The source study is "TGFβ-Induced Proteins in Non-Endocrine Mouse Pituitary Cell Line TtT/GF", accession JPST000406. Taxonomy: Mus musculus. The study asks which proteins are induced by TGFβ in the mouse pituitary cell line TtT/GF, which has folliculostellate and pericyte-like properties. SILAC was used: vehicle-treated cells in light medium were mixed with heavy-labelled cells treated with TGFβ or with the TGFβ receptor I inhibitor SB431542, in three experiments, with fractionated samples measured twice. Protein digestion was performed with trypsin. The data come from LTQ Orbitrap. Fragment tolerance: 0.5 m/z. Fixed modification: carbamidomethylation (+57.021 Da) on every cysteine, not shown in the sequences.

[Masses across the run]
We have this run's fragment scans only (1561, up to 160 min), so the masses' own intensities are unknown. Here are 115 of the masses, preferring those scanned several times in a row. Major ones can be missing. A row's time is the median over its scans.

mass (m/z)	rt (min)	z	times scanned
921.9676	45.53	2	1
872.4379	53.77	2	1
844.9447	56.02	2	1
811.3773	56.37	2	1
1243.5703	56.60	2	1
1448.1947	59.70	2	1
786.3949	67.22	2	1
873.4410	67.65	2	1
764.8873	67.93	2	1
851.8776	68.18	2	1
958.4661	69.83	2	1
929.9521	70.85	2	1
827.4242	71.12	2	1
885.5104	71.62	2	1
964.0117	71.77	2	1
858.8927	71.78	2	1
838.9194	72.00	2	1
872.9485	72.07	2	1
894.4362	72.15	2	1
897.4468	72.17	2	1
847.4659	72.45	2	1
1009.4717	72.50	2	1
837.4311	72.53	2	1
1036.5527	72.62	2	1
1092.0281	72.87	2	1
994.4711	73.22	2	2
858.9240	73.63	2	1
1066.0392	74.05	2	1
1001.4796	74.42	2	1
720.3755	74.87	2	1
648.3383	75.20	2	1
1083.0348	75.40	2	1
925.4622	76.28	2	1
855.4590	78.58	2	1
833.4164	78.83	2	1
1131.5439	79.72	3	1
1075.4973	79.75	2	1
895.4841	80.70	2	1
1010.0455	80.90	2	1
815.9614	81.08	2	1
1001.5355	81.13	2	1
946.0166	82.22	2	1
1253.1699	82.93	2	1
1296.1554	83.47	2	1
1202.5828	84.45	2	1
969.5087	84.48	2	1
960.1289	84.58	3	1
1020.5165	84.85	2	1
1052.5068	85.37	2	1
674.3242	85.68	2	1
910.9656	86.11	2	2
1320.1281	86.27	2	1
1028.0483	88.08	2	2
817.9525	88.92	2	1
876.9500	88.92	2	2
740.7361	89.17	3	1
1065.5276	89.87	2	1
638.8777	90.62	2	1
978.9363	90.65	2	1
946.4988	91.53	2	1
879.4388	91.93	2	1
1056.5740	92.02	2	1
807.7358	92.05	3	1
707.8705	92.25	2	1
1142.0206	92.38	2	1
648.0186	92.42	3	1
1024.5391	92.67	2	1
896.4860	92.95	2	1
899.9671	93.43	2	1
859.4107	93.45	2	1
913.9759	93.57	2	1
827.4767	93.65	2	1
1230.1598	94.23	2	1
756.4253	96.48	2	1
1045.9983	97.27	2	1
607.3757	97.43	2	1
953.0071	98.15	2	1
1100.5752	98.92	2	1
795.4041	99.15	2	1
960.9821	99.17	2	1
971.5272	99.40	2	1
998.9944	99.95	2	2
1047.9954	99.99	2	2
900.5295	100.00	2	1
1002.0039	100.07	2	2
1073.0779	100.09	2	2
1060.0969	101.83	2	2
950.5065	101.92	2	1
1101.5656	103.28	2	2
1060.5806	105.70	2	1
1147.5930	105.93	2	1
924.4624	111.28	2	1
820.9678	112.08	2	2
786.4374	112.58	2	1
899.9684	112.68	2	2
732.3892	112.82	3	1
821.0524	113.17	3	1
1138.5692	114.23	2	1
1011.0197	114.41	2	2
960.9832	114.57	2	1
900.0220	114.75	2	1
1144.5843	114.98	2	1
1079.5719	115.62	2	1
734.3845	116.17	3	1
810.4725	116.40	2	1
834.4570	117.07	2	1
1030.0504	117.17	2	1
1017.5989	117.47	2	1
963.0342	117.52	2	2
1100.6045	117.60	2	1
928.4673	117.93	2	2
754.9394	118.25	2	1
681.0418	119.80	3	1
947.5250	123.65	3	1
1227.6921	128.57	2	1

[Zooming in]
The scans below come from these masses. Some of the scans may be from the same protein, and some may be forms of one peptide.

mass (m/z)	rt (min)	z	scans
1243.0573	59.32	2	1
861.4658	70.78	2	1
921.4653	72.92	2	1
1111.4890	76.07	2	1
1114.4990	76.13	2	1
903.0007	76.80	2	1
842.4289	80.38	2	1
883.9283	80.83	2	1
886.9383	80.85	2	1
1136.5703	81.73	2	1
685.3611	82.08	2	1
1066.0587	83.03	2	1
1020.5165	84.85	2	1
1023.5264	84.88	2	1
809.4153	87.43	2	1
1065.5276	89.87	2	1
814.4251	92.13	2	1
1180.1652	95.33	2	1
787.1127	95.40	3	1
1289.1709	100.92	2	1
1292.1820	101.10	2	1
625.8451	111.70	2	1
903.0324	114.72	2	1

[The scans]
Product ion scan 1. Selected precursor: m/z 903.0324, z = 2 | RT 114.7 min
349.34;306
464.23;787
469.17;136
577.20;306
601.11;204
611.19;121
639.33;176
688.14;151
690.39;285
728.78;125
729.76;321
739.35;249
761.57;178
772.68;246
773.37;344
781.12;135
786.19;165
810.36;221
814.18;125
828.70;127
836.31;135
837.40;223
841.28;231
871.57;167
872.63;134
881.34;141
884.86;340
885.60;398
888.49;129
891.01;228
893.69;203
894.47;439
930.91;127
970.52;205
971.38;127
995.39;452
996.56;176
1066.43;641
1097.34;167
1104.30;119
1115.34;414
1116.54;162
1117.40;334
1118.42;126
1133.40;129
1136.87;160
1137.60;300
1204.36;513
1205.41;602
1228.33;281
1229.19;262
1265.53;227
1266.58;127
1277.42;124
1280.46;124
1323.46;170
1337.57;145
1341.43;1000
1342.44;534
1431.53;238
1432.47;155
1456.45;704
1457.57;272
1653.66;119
Best hit: LLLEAQAATGFLLDPVK(+6) (prob. 99%)
Source protein: Plectin (Plec, Q9QXS1)
Annotation:
349.34	y3
464.23	y4
577.20	y5
690.39	y6
837.40	y7
894.47	y8
995.39	y9
1066.43	y10
1137.60	y11
1265.53	y12
469.17	b4
739.35	b7
810.36	b8
1115.34	b11
1341.43	b13
1456.45	b14
1097.34	b11-H2O
996.56	y9 13C
1116.54	b11 13C
1266.58	y12 13C
1342.44	b13 13C
1457.57	b14 13C

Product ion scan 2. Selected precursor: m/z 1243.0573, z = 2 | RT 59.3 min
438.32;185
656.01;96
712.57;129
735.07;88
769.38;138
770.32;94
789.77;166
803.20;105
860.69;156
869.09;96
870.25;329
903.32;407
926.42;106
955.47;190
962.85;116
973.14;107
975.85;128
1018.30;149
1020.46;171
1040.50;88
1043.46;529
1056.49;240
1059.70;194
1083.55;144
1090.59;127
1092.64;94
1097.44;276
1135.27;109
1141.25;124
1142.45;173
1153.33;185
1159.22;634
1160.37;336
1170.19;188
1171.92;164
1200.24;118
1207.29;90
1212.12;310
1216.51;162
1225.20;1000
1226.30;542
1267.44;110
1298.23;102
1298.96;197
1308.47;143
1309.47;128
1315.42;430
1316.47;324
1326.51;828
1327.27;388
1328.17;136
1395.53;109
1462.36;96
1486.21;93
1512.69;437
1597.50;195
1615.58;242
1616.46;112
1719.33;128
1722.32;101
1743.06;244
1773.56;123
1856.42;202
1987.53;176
Best hit: HTQESCETWGVNGETGTLVDMK(+6) (prob. 99%)
Source protein: T-complex protein 1 subunit gamma (Cct3, P80318)
Annotation:
769.38	y7
870.25	y8
1056.49	y10
1326.51	y13
1512.69	y14
973.14	b8
1159.22	b9
1216.51	b10
1315.42	b11
1615.58	b14
1773.56	b16
1987.53	b18
1308.47	y13-H2O
1141.25	b9-H2O
1142.45	b9-NH3
1597.50	b14-H2O
1160.37	b9 13C
1309.47	y13-H2O 13C
1316.47	b11 13C
1616.46	b14 13C

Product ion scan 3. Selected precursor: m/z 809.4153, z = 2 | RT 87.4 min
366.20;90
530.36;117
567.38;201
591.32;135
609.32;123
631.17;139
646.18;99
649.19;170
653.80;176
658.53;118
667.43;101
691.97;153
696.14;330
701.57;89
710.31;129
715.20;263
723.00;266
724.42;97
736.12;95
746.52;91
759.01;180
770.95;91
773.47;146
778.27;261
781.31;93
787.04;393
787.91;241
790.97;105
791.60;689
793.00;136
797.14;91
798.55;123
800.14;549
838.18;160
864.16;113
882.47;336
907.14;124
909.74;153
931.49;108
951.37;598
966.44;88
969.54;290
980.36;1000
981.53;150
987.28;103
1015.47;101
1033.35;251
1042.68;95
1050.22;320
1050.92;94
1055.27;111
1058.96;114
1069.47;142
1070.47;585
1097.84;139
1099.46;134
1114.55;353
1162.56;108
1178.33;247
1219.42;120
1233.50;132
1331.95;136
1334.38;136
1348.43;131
Best hit: GLLTYTSWEDALSR(+6) (prob. 99%)
Source protein: NADH-ubiquinone oxidoreductase 75 kDa subunit, mitochondrial (Ndufs1, Q91VD9)
Annotation:
567.38	y5
696.14	y6
882.47	y7
969.54	y8
1070.47	y9
1233.50	y10
724.42	y12^2
649.19	b6
530.36	b5-H2O
800.14	precursor-H2O^2

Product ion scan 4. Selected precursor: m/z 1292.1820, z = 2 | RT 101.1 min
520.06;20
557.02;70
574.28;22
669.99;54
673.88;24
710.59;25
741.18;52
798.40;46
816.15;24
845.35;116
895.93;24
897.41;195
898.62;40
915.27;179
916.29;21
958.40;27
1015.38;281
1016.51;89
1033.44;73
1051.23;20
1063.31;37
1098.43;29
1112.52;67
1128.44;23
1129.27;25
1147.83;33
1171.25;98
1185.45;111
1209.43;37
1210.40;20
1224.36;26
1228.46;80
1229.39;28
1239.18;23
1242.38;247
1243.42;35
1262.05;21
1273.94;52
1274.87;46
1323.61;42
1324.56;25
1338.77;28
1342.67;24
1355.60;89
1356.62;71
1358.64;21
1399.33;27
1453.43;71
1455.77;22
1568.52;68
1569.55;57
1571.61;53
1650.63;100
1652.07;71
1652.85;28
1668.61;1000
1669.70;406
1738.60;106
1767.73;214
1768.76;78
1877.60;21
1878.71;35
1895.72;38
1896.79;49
Best hit: ELGAFGLQVPSELGGLGLSNTQYAR(+6) (prob. 99%)
Source protein: Very long-chain specific acyl-CoA dehydrogenase, mitochondrial (Acadvl, P50544)
Annotation:
845.35	y7
958.40	y8
1015.38	y9
1128.44	y10
1185.45	y11
1242.38	y12
1355.60	y13
1571.61	y15
1668.61	y16
1767.73	y17
1895.72	y18
1033.44	y20^2
1171.25	y23^2
816.15	b8
915.27	b9
1228.46	b12
1568.52	b16
1738.60	b18
741.18	y6-NH3
1224.36	y12-H2O
1650.63	y16-H2O
1878.71	y18-NH3
557.02	b6-H2O
897.41	b9-H2O
1323.61	b13-H2O
916.29	b9 13C
1016.51	y9 13C
1229.39	b12 13C
1243.42	y12 13C
1356.62	y13 13C
1569.55	b16 13C
1669.70	y16 13C
1768.76	y17 13C
1896.79	y18 13C

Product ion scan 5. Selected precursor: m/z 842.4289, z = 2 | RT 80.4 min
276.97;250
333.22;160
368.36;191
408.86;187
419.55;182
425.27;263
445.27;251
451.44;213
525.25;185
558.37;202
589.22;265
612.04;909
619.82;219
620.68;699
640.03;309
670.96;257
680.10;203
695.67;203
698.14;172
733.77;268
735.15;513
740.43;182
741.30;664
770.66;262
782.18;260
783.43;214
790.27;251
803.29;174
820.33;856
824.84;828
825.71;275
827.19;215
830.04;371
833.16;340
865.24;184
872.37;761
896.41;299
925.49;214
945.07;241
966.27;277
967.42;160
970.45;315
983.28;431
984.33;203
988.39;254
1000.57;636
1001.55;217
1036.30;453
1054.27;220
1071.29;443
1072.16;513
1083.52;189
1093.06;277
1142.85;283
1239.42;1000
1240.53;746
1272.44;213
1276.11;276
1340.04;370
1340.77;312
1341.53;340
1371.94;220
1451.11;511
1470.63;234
Best hit: TLETPAAQMEGFLNR(+6) (prob. 99%)
Source protein: Spectrin beta chain, non-erythrocytic 1 (Sptbn1, Q62261)
Annotation:
612.04	y5
741.30	y6
872.37	y7
1000.57	y8
1071.29	y9
1239.42	y11
620.68	y11^2
1340.77	y12
670.96	y12^2
735.15	y13^2
445.27	b4
276.97	y2-H2O
925.49	b9-H2O
1054.27	b10-H2O or y9-NH3
833.16	precursor-H2O^2
1001.55	y8 13C
1240.53	y11 13C

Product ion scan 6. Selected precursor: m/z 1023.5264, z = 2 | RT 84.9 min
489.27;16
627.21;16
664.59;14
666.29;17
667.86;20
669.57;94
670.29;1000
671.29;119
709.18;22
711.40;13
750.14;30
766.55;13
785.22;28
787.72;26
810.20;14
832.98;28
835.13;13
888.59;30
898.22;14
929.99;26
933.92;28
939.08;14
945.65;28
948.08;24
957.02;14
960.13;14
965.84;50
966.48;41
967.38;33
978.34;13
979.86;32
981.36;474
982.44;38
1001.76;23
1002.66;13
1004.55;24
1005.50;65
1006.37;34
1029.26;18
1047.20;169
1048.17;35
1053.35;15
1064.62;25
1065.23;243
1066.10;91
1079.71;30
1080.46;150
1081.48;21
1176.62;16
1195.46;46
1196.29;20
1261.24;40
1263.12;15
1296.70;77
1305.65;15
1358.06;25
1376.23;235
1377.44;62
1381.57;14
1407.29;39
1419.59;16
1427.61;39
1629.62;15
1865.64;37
Best hit: GVLSDFMTDVPVDPGVVHR(+6) (prob. 99%)
Source protein: Tumor protein D54 (Tpd52l2, Q9CYZ2)
Annotation:
670.29	y6
785.22	y7
981.36	y9
1080.46	y10
1195.46	y11
1296.70	y12
1427.61	y13
787.72	y14^2
945.65	y17^2
750.14	b7
966.48	b9
1065.23	b10
1376.23	b13
1629.62	b16
1865.64	b18
948.08	b9-H2O
1047.20	b10-H2O
671.29	y6 13C
982.44	y9 13C
1048.17	b10-H2O 13C
1066.10	b10 13C
1081.48	y10 13C
1196.29	y11 13C

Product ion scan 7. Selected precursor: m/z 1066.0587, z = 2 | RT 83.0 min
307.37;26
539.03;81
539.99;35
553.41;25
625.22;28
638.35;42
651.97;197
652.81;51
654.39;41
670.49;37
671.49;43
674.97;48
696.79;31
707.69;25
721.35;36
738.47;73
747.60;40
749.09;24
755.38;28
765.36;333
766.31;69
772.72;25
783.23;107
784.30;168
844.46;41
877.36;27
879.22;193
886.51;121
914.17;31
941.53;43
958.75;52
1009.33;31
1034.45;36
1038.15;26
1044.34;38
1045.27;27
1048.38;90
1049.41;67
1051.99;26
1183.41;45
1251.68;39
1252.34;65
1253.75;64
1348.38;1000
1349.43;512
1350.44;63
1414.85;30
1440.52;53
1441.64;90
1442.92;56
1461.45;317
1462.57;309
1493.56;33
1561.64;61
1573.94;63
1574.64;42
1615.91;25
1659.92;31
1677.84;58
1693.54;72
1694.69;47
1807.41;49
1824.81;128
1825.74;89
Best hit: SGLGELILPENEPGSSIMPGK(+6) (prob. 99%)
Source protein: Fumarate hydratase, mitochondrial (Fh, P97807)
Annotation:
879.22	y9
1348.38	y13
1461.45	y14
1574.64	y15
844.46	y16^2
783.23	b8
1009.33	b10
1252.34	b12
1493.56	b15
1693.54	b17
1824.81	b18
539.03	b6-H2O
651.97	b7-H2O
765.36	b8-H2O
652.81	b7-H2O 13C
766.31	b8-H2O 13C
1462.57	y14 13C
1694.69	b17 13C
1825.74	b18 13C

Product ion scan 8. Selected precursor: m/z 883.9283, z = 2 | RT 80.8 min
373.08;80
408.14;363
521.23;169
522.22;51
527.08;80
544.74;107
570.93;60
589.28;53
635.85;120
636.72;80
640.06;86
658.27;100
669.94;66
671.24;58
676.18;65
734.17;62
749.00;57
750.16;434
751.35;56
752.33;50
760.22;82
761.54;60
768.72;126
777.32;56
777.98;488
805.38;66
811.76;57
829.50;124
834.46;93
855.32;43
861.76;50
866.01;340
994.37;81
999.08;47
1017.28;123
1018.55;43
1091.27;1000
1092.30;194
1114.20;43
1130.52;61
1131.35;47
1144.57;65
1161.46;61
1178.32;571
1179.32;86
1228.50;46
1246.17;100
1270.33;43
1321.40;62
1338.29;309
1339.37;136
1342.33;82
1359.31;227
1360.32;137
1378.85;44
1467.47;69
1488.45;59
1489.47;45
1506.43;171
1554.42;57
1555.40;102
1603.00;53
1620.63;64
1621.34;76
Best hit: VLSECSPLMNDIFNK (prob. 99%)
Source protein: Coatomer subunit beta (Copb1, Q9JIF7)
Annotation:
408.14	y3
521.23	y4
635.85	y5
750.16	y6
994.37	y8
1091.27	y9
1178.32	y10
1338.29	y11
1467.47	y12
734.17	y12^2
1554.42	y13
777.98	y13^2
834.46	y14^2
676.18	b6
1017.28	b9
1246.17	b11
1359.31	b12
1506.43	b13
1620.63	b14
1321.40	y11-NH3
768.72	y13-H2O^2
570.93	b5-H2O
658.27	b6-H2O
999.08	b9-H2O
1114.20	b10-NH3
1342.33	b12-NH3
1488.45	b13-H2O
522.22	y4 13C
751.35	y6 13C
1092.30	y9 13C
1179.32	y10 13C
1339.37	y11 13C
1360.32	b12 13C

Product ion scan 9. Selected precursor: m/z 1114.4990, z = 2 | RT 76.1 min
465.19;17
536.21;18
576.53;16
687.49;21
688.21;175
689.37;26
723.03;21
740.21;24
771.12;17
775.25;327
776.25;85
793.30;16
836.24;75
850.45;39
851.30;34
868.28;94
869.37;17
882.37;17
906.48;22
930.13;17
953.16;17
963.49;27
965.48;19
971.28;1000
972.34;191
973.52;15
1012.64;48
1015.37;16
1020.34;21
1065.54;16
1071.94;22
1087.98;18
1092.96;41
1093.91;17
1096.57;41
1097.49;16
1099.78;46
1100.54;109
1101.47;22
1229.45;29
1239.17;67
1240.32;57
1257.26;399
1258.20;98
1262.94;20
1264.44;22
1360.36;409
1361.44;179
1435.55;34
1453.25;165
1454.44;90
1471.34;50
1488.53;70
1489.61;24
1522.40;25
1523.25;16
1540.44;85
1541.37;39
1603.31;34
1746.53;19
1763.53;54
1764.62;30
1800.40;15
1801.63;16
Best hit: GFFICDQPYEPVSPYSCR(+6) (prob. 99%)
Source protein: Bifunctional glutamate/proline--tRNA ligase (Eprs1, Q8CGC7)
Annotation:
688.21	y5
775.25	y6
971.28	y8
1100.54	y9
1360.36	y11
1488.53	y12
1763.53	y14
740.21	b6
868.28	b7
1257.26	b10
1453.25	b12
1540.44	b13
1471.34	y12-NH3
1239.17	b10-H2O
1435.55	b12-H2O
1522.40	b13-H2O
1229.45	a10
689.37	y5 13C
776.25	y6 13C
869.37	b7 13C
972.34	y8 13C
1101.47	y9 13C
1258.20	b10 13C
1361.44	y11 13C
1454.44	b12 13C
1489.61	y12 13C
1523.25	b13-H2O 13C
1541.37	b13 13C
1764.62	y14 13C

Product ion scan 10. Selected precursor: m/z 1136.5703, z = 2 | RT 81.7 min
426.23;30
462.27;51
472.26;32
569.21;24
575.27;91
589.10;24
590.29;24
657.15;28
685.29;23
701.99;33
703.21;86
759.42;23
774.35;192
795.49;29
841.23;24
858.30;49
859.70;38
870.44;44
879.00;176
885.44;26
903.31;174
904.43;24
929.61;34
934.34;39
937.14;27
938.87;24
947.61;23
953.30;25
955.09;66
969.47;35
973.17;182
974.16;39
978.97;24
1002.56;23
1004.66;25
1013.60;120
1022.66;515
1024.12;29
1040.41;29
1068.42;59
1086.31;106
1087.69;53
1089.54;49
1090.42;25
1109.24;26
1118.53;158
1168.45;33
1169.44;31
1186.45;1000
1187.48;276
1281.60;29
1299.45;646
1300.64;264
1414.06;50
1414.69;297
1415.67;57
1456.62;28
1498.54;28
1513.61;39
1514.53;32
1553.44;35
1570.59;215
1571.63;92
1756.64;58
Best hit: IDSAEWGVDLPSVEAQLGSHR(+6) (prob. 99%)
Source protein: Plectin (Plec, Q9QXS1)
Annotation:
462.27	y4
575.27	y5
703.21	y6
774.35	y7
903.31	y8
1002.56	y9
1089.54	y10
1186.45	y11
1299.45	y12
1414.69	y13
1513.61	y14
1570.59	y15
1756.64	y16
879.00	y16^2
978.97	y18^2
1022.66	y19^2
701.99	b6
858.30	b8
973.17	b9
1086.31	b10
1498.54	b14
885.44	y8-H2O
1168.45	y11-H2O
1281.60	y12-H2O
1013.60	y19-H2O^2
1068.42	b10-H2O
904.43	y8 13C
974.16	b9 13C
1090.42	y10 13C
1187.48	y11 13C
1300.64	y12 13C
1415.67	y13 13C
1514.53	y14 13C
1571.63	y15 13C

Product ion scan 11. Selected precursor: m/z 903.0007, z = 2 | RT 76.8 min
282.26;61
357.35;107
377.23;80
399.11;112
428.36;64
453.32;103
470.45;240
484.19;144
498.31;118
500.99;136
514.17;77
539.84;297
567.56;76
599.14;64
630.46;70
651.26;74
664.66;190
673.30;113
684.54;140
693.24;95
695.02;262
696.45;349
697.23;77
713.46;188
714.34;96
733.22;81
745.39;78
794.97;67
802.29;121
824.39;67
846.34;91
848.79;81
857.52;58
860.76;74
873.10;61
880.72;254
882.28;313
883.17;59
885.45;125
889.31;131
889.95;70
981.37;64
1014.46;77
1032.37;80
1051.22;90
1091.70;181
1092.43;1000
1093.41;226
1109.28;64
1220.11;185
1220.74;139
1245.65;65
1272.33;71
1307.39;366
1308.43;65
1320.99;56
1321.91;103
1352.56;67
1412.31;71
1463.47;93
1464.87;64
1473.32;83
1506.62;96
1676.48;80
Best hit: IVEGVSQPIWLVSDTR(+6) (prob. 99%)
Source protein: Phosphomevalonate kinase (Pmvk, Q9D1G2)
Annotation:
282.26	y2
484.19	y4
696.45	y6
882.28	y7
1092.43	y9
1220.74	y10
1307.39	y11
846.34	y15^2
399.11	b4
498.31	b5
713.46	b7
1321.91	b12
1091.70	b10-H2O
1506.62	b14-NH3
470.45	a5
714.34	b7 13C
883.17	y7 13C
1093.41	y9 13C
1308.43	y11 13C

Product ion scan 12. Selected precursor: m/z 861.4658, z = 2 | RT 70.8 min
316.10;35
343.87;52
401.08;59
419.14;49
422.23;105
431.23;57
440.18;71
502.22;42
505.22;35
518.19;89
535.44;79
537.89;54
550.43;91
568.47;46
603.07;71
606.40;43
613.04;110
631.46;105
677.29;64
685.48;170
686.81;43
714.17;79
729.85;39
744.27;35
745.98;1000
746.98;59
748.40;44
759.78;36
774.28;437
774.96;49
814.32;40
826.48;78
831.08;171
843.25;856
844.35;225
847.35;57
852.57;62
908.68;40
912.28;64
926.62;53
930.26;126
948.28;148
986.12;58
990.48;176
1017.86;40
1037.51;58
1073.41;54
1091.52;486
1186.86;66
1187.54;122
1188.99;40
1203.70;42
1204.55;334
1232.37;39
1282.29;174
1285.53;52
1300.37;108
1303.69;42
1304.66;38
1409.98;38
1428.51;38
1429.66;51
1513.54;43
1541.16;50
Best hit: EASMVITESPAALQLR(+6) (prob. 99%)
Source protein: Stomatin (Stom, P54116)
Annotation:
422.23	y3
535.44	y4
606.40	y5
677.29	y6
774.28	y7
990.48	y9
1091.52	y10
1204.55	y11
1303.69	y12
419.14	b4
518.19	b5
631.46	b6
948.28	b9
1187.54	b12
1300.37	b13
1428.51	b14
1073.41	y10-H2O
1285.53	y12-H2O
401.08	b4-H2O
613.04	b6-H2O
714.17	b7-H2O
843.25	b8-H2O
930.26	b9-H2O
852.57	precursor-H2O^2
844.35	b8-H2O 13C
1304.66	y12 13C

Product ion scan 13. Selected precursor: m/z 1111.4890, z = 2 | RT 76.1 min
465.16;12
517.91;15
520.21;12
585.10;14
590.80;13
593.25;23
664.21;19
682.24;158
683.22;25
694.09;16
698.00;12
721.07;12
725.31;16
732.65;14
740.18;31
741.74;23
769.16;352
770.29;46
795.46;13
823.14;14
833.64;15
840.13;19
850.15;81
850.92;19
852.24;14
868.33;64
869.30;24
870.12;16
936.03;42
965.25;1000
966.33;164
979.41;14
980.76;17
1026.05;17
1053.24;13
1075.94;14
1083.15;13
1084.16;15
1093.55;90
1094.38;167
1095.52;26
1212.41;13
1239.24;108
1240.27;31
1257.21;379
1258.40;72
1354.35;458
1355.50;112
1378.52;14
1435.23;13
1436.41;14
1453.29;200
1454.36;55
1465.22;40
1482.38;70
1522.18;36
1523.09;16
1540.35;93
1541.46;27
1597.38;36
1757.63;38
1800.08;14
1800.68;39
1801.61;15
Against scan 9, this peptide measures about 6.02 Da lighter. Shared peaks include scan 9's b6, b12 and b13. Moved by the same mass: that scan's y5 to 682.24, y6 to 769.16, y9 to 1094.38, y12 to 1482.38, y14 to 1757.63.
Best hit: GFFICDQPYEPVSPYSCR (prob. 99%)
Source protein: Bifunctional glutamate/proline--tRNA ligase (Eprs1, Q8CGC7)
Annotation:
682.24	y5
769.16	y6
1094.38	y9
1482.38	y12
741.74	y12^2
1597.38	y13
1757.63	y14
936.03	y15^2
740.18	b6
1453.29	b12
1540.35	b13
1800.68	b15
850.15	b7-H2O
1239.24	b10-H2O
965.25	y8 or b8
1257.21	y10 or b10
1354.35	y11 or b11
683.22	y5 13C
770.29	y6 13C
1095.52	y9 13C
1454.36	b12 13C
1541.46	b13 13C
1801.61	b15 13C

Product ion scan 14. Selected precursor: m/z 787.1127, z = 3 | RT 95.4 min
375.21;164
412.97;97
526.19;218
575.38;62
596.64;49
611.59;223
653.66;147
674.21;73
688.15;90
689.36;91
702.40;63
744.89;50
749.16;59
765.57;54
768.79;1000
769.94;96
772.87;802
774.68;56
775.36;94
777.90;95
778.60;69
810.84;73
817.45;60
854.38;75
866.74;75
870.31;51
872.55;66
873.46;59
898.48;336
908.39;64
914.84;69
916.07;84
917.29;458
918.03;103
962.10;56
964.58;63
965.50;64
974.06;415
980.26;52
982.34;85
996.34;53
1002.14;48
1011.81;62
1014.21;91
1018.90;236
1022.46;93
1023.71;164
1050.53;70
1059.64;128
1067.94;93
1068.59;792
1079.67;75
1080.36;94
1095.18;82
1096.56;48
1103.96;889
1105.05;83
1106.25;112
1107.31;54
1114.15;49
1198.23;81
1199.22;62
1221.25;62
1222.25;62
Best hit: SLLVIPNTLAVNAAQDSTDLVAK(+6) (prob. 90%)
Source protein: T-complex protein 1 subunit alpha (Tcp1, P11983)
Annotation:
982.34	y9
917.29	y18^2
974.06	y19^2
1023.71	y20^2
1080.36	y21^2
412.97	b4
526.19	b5
1022.46	b10
653.66	b13^2
689.36	b14^2
810.84	b16^2
1018.90	b20^2
1068.59	b21^2
1103.96	b22^2
1059.64	b21-H2O^2
1095.18	b22-H2O^2

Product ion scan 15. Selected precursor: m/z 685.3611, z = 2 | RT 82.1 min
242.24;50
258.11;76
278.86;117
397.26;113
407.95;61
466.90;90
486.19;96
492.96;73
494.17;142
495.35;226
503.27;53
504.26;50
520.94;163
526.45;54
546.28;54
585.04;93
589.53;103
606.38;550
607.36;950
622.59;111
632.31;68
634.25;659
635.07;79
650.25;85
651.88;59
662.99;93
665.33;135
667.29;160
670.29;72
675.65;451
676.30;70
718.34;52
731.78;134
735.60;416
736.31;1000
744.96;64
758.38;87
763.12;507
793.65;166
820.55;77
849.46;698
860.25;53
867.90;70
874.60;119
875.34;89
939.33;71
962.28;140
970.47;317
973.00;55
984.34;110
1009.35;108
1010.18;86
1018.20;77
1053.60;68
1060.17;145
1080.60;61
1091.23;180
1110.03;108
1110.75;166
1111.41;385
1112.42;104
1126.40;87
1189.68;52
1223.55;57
Best hit: FMELLEPLSER(+6) (prob. 99%)
Source protein: Spectrin beta chain, non-erythrocytic 1 (Sptbn1, Q62261)
Annotation:
607.36	y5
736.31	y6
849.46	y7
962.28	y8
1091.23	y9
546.28	y9^2
278.86	b2
407.95	b3
520.94	b4
634.25	b5
763.12	b6
860.25	b7
1060.17	b9
718.34	y6-H2O
676.30	precursor-H2O^2
635.07	b5 13C

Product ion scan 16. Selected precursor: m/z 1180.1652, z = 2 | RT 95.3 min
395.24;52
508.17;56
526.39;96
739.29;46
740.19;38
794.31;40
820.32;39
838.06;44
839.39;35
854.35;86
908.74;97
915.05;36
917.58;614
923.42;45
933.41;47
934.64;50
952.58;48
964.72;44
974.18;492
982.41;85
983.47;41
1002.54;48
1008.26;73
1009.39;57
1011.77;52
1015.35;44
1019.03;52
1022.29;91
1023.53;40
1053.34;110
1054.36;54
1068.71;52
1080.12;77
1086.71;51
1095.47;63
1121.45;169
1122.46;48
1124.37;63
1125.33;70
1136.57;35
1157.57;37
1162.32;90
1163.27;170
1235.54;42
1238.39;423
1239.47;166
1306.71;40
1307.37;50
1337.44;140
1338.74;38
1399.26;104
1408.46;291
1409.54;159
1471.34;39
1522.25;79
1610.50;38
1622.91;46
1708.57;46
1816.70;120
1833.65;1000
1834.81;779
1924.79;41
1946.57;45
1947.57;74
Same neutral mass as scan 14, in a different charge state and at about the same time. The peaks in common include scan 14's b5, b10, y9, y18^2, y19^2 and y21^2.
Best hit: SLLVIPNTLAVNAAQDSTDLVAK(+6) (prob. 99%)
Source protein: T-complex protein 1 subunit alpha (Tcp1, P11983)
Annotation:
739.29	y7
854.35	y8
982.41	y9
1053.34	y10
1124.37	y11
1238.39	y12
1337.44	y13
1408.46	y14
1833.65	y18
917.58	y18^2
974.18	y19^2
1080.12	y21^2
1136.57	y22^2
526.39	b5
1022.29	b10
1121.45	b11
1235.54	b12
1306.71	b13
1816.70	y18-NH3
395.24	b4-H2O
508.17	b5-H2O
820.32	b8-H2O
933.41	b9-H2O
923.42	a9
908.74	y18-H2O^2 or y18-NH3^2
983.47	y9 13C
1054.36	y10 13C
1122.46	b11 13C
1239.47	y12 13C
1409.54	y14 13C
1834.81	y18 13C

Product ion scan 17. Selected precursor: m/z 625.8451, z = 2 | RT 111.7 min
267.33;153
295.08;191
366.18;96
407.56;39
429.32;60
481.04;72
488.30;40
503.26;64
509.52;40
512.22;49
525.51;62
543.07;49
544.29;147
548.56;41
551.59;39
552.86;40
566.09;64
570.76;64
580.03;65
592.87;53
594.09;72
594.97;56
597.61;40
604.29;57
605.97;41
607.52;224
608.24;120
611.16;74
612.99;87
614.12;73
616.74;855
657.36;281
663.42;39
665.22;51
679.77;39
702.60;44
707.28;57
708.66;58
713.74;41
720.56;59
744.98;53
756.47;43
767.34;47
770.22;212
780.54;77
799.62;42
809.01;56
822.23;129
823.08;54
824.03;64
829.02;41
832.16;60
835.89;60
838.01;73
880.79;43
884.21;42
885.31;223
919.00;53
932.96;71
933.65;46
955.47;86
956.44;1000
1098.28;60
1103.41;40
Best hit: FFADLLDYIK(+6) (prob. 99%)
Source protein: Hypoxanthine-guanine phosphoribosyltransferase (Hprt1, P00493)
Annotation:
429.32	y3
544.29	y4
657.36	y5
770.22	y6
885.31	y7
956.44	y8
1103.41	y9
295.08	b2
366.18	b3
481.04	b4
594.09	b5
707.28	b6
822.23	b7
1098.28	b9
616.74	precursor-H2O^2
823.08	b7 13C

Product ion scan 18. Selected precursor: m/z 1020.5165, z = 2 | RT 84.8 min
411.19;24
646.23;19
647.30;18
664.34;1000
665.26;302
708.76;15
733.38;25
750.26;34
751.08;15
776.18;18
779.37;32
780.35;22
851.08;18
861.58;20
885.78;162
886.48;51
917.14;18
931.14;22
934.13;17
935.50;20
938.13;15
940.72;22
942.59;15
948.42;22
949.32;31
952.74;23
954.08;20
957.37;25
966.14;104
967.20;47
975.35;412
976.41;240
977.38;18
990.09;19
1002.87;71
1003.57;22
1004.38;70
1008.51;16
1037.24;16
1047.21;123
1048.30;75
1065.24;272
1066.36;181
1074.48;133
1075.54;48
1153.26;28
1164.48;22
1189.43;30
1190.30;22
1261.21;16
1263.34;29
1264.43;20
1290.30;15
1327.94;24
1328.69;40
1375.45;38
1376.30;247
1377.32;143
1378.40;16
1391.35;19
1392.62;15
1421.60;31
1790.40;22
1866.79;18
Compared with scan 6, the neutral mass is about 6.02 Da lighter. Shared peaks include that scan's b7, b9, b10 and b13. Shifted by that mass: that scan's y6 to 664.34, y7 to 779.37, y9 to 975.35, y10 to 1074.48, y11 to 1189.43.
Best hit: GVLSDFMTDVPVDPGVVHR (prob. 99%)
Source protein: Tumor protein D54 (Tpd52l2, Q9CYZ2)
Annotation:
411.19	y3
664.34	y6
779.37	y7
975.35	y9
1074.48	y10
1189.43	y11
1421.60	y13
885.78	y16^2
750.26	b7
966.14	b9
1065.24	b10
1376.30	b13
957.37	y9-H2O
948.42	b9-H2O
1047.21	b10-H2O
665.26	y6 13C
751.08	b7 13C
967.20	b9 13C
976.41	y9 13C
1048.30	b10-H2O 13C
1066.36	b10 13C
1075.54	y10 13C
1190.30	y11 13C
1377.32	b13 13C

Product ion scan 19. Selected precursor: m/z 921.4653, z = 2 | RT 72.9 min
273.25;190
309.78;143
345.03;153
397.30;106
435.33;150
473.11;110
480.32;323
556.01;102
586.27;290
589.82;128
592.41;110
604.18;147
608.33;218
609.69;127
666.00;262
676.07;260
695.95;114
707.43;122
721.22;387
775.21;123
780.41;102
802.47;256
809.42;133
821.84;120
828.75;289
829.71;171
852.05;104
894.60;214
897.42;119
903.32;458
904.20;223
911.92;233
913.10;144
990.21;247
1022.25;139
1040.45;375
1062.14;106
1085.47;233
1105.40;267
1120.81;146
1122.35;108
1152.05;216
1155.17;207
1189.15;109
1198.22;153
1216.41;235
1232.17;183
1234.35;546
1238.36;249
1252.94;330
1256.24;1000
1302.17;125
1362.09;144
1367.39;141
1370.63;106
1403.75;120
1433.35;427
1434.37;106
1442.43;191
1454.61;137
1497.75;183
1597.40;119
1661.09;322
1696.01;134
Best hit: ALCQITDSTMLQAVER(+6) (prob. 99%)
Source protein: Coatomer subunit gamma-1 (Copg1, Q9QZE5)
Annotation:
309.78	y2
480.32	y4
608.33	y5
721.22	y6
852.05	y7
1040.45	y9
1155.17	y10
1256.24	y11
1497.75	y13
345.03	b3
473.11	b4
586.27	b5
990.21	b9
1234.35	b11
1433.35	b13
1238.36	y11-H2O
1216.41	b11-H2O
1434.37	b13 13C

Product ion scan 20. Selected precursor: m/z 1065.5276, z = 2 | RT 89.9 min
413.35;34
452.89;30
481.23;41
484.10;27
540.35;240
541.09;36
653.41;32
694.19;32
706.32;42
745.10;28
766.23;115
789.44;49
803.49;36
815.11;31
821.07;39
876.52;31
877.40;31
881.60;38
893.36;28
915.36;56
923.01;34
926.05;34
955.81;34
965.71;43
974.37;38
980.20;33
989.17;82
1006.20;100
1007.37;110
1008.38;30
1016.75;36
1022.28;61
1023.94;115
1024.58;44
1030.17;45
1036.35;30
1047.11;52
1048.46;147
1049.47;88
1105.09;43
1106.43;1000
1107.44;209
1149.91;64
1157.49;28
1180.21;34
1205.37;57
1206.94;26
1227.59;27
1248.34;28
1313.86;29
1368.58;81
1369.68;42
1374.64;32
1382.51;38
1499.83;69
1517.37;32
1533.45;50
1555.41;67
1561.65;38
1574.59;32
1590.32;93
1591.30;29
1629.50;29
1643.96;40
Best hit: WNGEGSMYVPQDLLPVYR(+6) (prob. 99%)
Source protein: Pyridoxal kinase (Pdxk, Q8K183)
Annotation:
540.35	y4
653.41	y5
766.23	y6
1106.43	y9
1368.58	y11
915.36	y16^2
1023.94	b9
1590.32	b14
745.10	b7-NH3
1006.20	b9-H2O
1007.37	b9-NH3
1008.38	b9-NH3 13C
1107.44	y9 13C
1369.68	y11 13C
1591.30	b14 13C

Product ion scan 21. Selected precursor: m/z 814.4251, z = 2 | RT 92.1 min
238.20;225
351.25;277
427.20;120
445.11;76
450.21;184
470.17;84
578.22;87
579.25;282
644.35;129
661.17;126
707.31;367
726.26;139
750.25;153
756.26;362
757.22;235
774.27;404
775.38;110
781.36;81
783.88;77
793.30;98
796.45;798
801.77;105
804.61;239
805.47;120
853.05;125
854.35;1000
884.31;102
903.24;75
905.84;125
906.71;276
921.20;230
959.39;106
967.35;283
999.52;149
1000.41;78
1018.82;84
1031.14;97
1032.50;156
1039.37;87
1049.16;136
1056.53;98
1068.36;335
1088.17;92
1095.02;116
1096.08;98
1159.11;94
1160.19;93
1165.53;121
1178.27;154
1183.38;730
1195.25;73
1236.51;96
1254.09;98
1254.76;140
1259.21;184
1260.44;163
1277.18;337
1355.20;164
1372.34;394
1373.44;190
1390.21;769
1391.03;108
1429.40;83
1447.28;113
Best hit: ASNTADTLFQEVLGR(+6) (prob. 99%)
Source protein: Exocyst complex component 2 (Exoc2, Q9D4H1)
Annotation:
238.20	y2
351.25	y3
450.21	y4
579.25	y5
707.31	y6
854.35	y7
967.35	y8
1068.36	y9
1183.38	y10
1254.76	y11
445.11	b5
661.17	b7
774.27	b8
921.20	b9
1049.16	b10
1178.27	b11
1277.18	b12
1165.53	y10-H2O
1236.51	y11-H2O
756.26	b8-H2O
903.24	b9-H2O
1429.40	b14-H2O
775.38	b8 13C

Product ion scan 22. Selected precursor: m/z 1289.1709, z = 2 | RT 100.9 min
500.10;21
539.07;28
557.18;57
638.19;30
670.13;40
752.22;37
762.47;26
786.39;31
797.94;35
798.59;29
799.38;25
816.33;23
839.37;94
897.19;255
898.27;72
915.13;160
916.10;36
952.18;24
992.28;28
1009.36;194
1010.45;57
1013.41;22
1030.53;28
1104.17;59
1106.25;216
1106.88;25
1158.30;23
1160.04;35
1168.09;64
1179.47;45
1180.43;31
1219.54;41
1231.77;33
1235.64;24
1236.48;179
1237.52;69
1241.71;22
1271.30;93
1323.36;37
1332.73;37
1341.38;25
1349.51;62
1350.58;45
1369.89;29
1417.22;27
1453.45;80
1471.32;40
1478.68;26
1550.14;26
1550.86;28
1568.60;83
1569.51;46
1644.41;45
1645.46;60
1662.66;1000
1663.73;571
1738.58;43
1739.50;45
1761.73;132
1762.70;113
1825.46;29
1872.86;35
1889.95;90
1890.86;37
Against scan 4, this peptide measures about 6.02 Da lighter. Recurring here: that scan's b8, b9 and b16. Shifted by that mass: scan 4's y7 to 839.37, y8 to 952.18, y9 to 1009.36, y11 to 1179.47, y12 to 1236.48.
Best hit: ELGAFGLQVPSELGGLGLSNTQYAR (prob. 99%)
Source protein: Very long-chain specific acyl-CoA dehydrogenase, mitochondrial (Acadvl, P50544)
Annotation:
638.19	y5
752.22	y6
839.37	y7
952.18	y8
1009.36	y9
1179.47	y11
1236.48	y12
1349.51	y13
1478.68	y14
1662.66	y16
1761.73	y17
1889.95	y18
1030.53	y20^2
1168.09	y23^2
816.33	b8
915.13	b9
1568.60	b16
992.28	y9-NH3
1219.54	y12-NH3
1872.86	y18-NH3
500.10	b5-H2O
557.18	b6-H2O
670.13	b7-H2O
897.19	b9-H2O
916.10	b9 13C
1010.45	y9 13C
1180.43	y11 13C
1237.52	y12 13C
1350.58	y13 13C
1569.51	b16 13C
1663.73	y16 13C
1762.70	y17 13C
1890.86	y18 13C

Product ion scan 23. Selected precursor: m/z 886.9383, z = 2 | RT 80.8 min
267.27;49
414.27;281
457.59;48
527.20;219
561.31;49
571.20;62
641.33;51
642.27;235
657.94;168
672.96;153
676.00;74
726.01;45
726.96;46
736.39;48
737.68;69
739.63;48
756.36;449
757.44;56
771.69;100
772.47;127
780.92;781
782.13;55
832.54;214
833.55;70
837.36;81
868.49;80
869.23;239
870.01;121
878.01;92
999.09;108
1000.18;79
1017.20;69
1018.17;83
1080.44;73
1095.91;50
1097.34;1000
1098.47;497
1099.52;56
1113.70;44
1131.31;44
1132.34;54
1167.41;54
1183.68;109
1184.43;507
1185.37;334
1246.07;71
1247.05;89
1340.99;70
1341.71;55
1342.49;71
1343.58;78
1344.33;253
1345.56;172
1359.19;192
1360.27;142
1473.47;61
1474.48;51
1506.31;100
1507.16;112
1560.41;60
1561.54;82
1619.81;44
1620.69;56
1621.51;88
Against scan 8, this peptide measures about 6.02 Da heavier. The peaks in common include that scan's b6, b9, b13 and b14. Shifted by that mass: that scan's y3 to 414.27, y4 to 527.20, y5 to 642.27, y6 to 756.36, y9 to 1097.34.
Best hit: VLSECSPLMNDIFNK(+6) (prob. 99%)
Source protein: Coatomer subunit beta (Copb1, Q9JIF7)
Annotation:
267.27	y2
414.27	y3
527.20	y4
642.27	y5
756.36	y6
1097.34	y9
1184.43	y10
1344.33	y11
672.96	y11^2
1473.47	y12
1560.41	y13
780.92	y13^2
837.36	y14^2
676.00	b6
1017.20	b9
1131.31	b10
1506.31	b13
1620.69	b14
1080.44	y9-NH3
1167.41	y10-NH3
771.69	y13-H2O^2
571.20	b5-H2O
657.94	b6-H2O
1342.49	b12-NH3
561.31	a5
869.23	y7-H2O or b8-NH3
878.01	precursor-H2O^2
757.44	y6 13C
1098.47	y9 13C
1185.37	y10 13C
1474.48	y12 13C
1507.16	b13 13C

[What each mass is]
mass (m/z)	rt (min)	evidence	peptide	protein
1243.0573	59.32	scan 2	HTQESCETWGVNGETGTLVDMK(+6)	Cct3
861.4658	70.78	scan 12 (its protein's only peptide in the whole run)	EASMVITESPAALQLR(+6)	Stom (rests on one peptide)
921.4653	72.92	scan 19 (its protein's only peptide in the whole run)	ALCQITDSTMLQAVER(+6)	Copg1 (rests on one peptide)
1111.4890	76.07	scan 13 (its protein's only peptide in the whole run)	GFFICDQPYEPVSPYSCR	Eprs1 (rests on one peptide)
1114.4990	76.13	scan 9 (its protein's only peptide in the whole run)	GFFICDQPYEPVSPYSCR(+6)	Eprs1 (rests on one peptide)
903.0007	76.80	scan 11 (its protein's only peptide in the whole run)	IVEGVSQPIWLVSDTR(+6)	Pmvk (rests on one peptide)
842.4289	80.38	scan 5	TLETPAAQMEGFLNR(+6)	Sptbn1
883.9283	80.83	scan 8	VLSECSPLMNDIFNK	Copb1
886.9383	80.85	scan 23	VLSECSPLMNDIFNK(+6)	Copb1
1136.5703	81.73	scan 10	IDSAEWGVDLPSVEAQLGSHR(+6)	Plec
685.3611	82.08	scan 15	FMELLEPLSER(+6)	Sptbn1
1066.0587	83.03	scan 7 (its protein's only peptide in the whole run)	SGLGELILPENEPGSSIMPGK(+6)	Fh (rests on one peptide)
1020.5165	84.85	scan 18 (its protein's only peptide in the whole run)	GVLSDFMTDVPVDPGVVHR	Tpd52l2 (rests on one peptide)
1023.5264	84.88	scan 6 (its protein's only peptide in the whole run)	GVLSDFMTDVPVDPGVVHR(+6)	Tpd52l2 (rests on one peptide)
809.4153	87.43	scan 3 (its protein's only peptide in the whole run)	GLLTYTSWEDALSR(+6)	Ndufs1 (rests on one peptide)
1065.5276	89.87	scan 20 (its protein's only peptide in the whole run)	WNGEGSMYVPQDLLPVYR(+6)	Pdxk (rests on one peptide)
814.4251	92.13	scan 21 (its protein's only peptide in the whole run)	ASNTADTLFQEVLGR(+6)	Exoc2 (rests on one peptide)
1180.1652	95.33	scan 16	SLLVIPNTLAVNAAQDSTDLVAK(+6)	Tcp1
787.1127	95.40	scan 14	SLLVIPNTLAVNAAQDSTDLVAK(+6)	Tcp1
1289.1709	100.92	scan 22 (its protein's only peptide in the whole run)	ELGAFGLQVPSELGGLGLSNTQYAR	Acadvl (rests on one peptide)
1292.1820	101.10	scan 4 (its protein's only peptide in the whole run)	ELGAFGLQVPSELGGLGLSNTQYAR(+6)	Acadvl (rests on one peptide)
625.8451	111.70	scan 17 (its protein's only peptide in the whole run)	FFADLLDYIK(+6)	Hprt1 (rests on one peptide)
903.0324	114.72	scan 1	LLLEAQAATGFLLDPVK(+6)	Plec

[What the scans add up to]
- Scans 1 and 10: 2 peptides of Plectin (Plec, Q9QXS1). These scans cover residues 684-704 and 3866-3882 of its 4691 residues.
- Scans 5 and 15: 2 peptides of Spectrin beta chain, non-erythrocytic 1 (Sptbn1, Q62261). These scans cover residues 1467-1477 and 2191-2205 of its 2363 residues.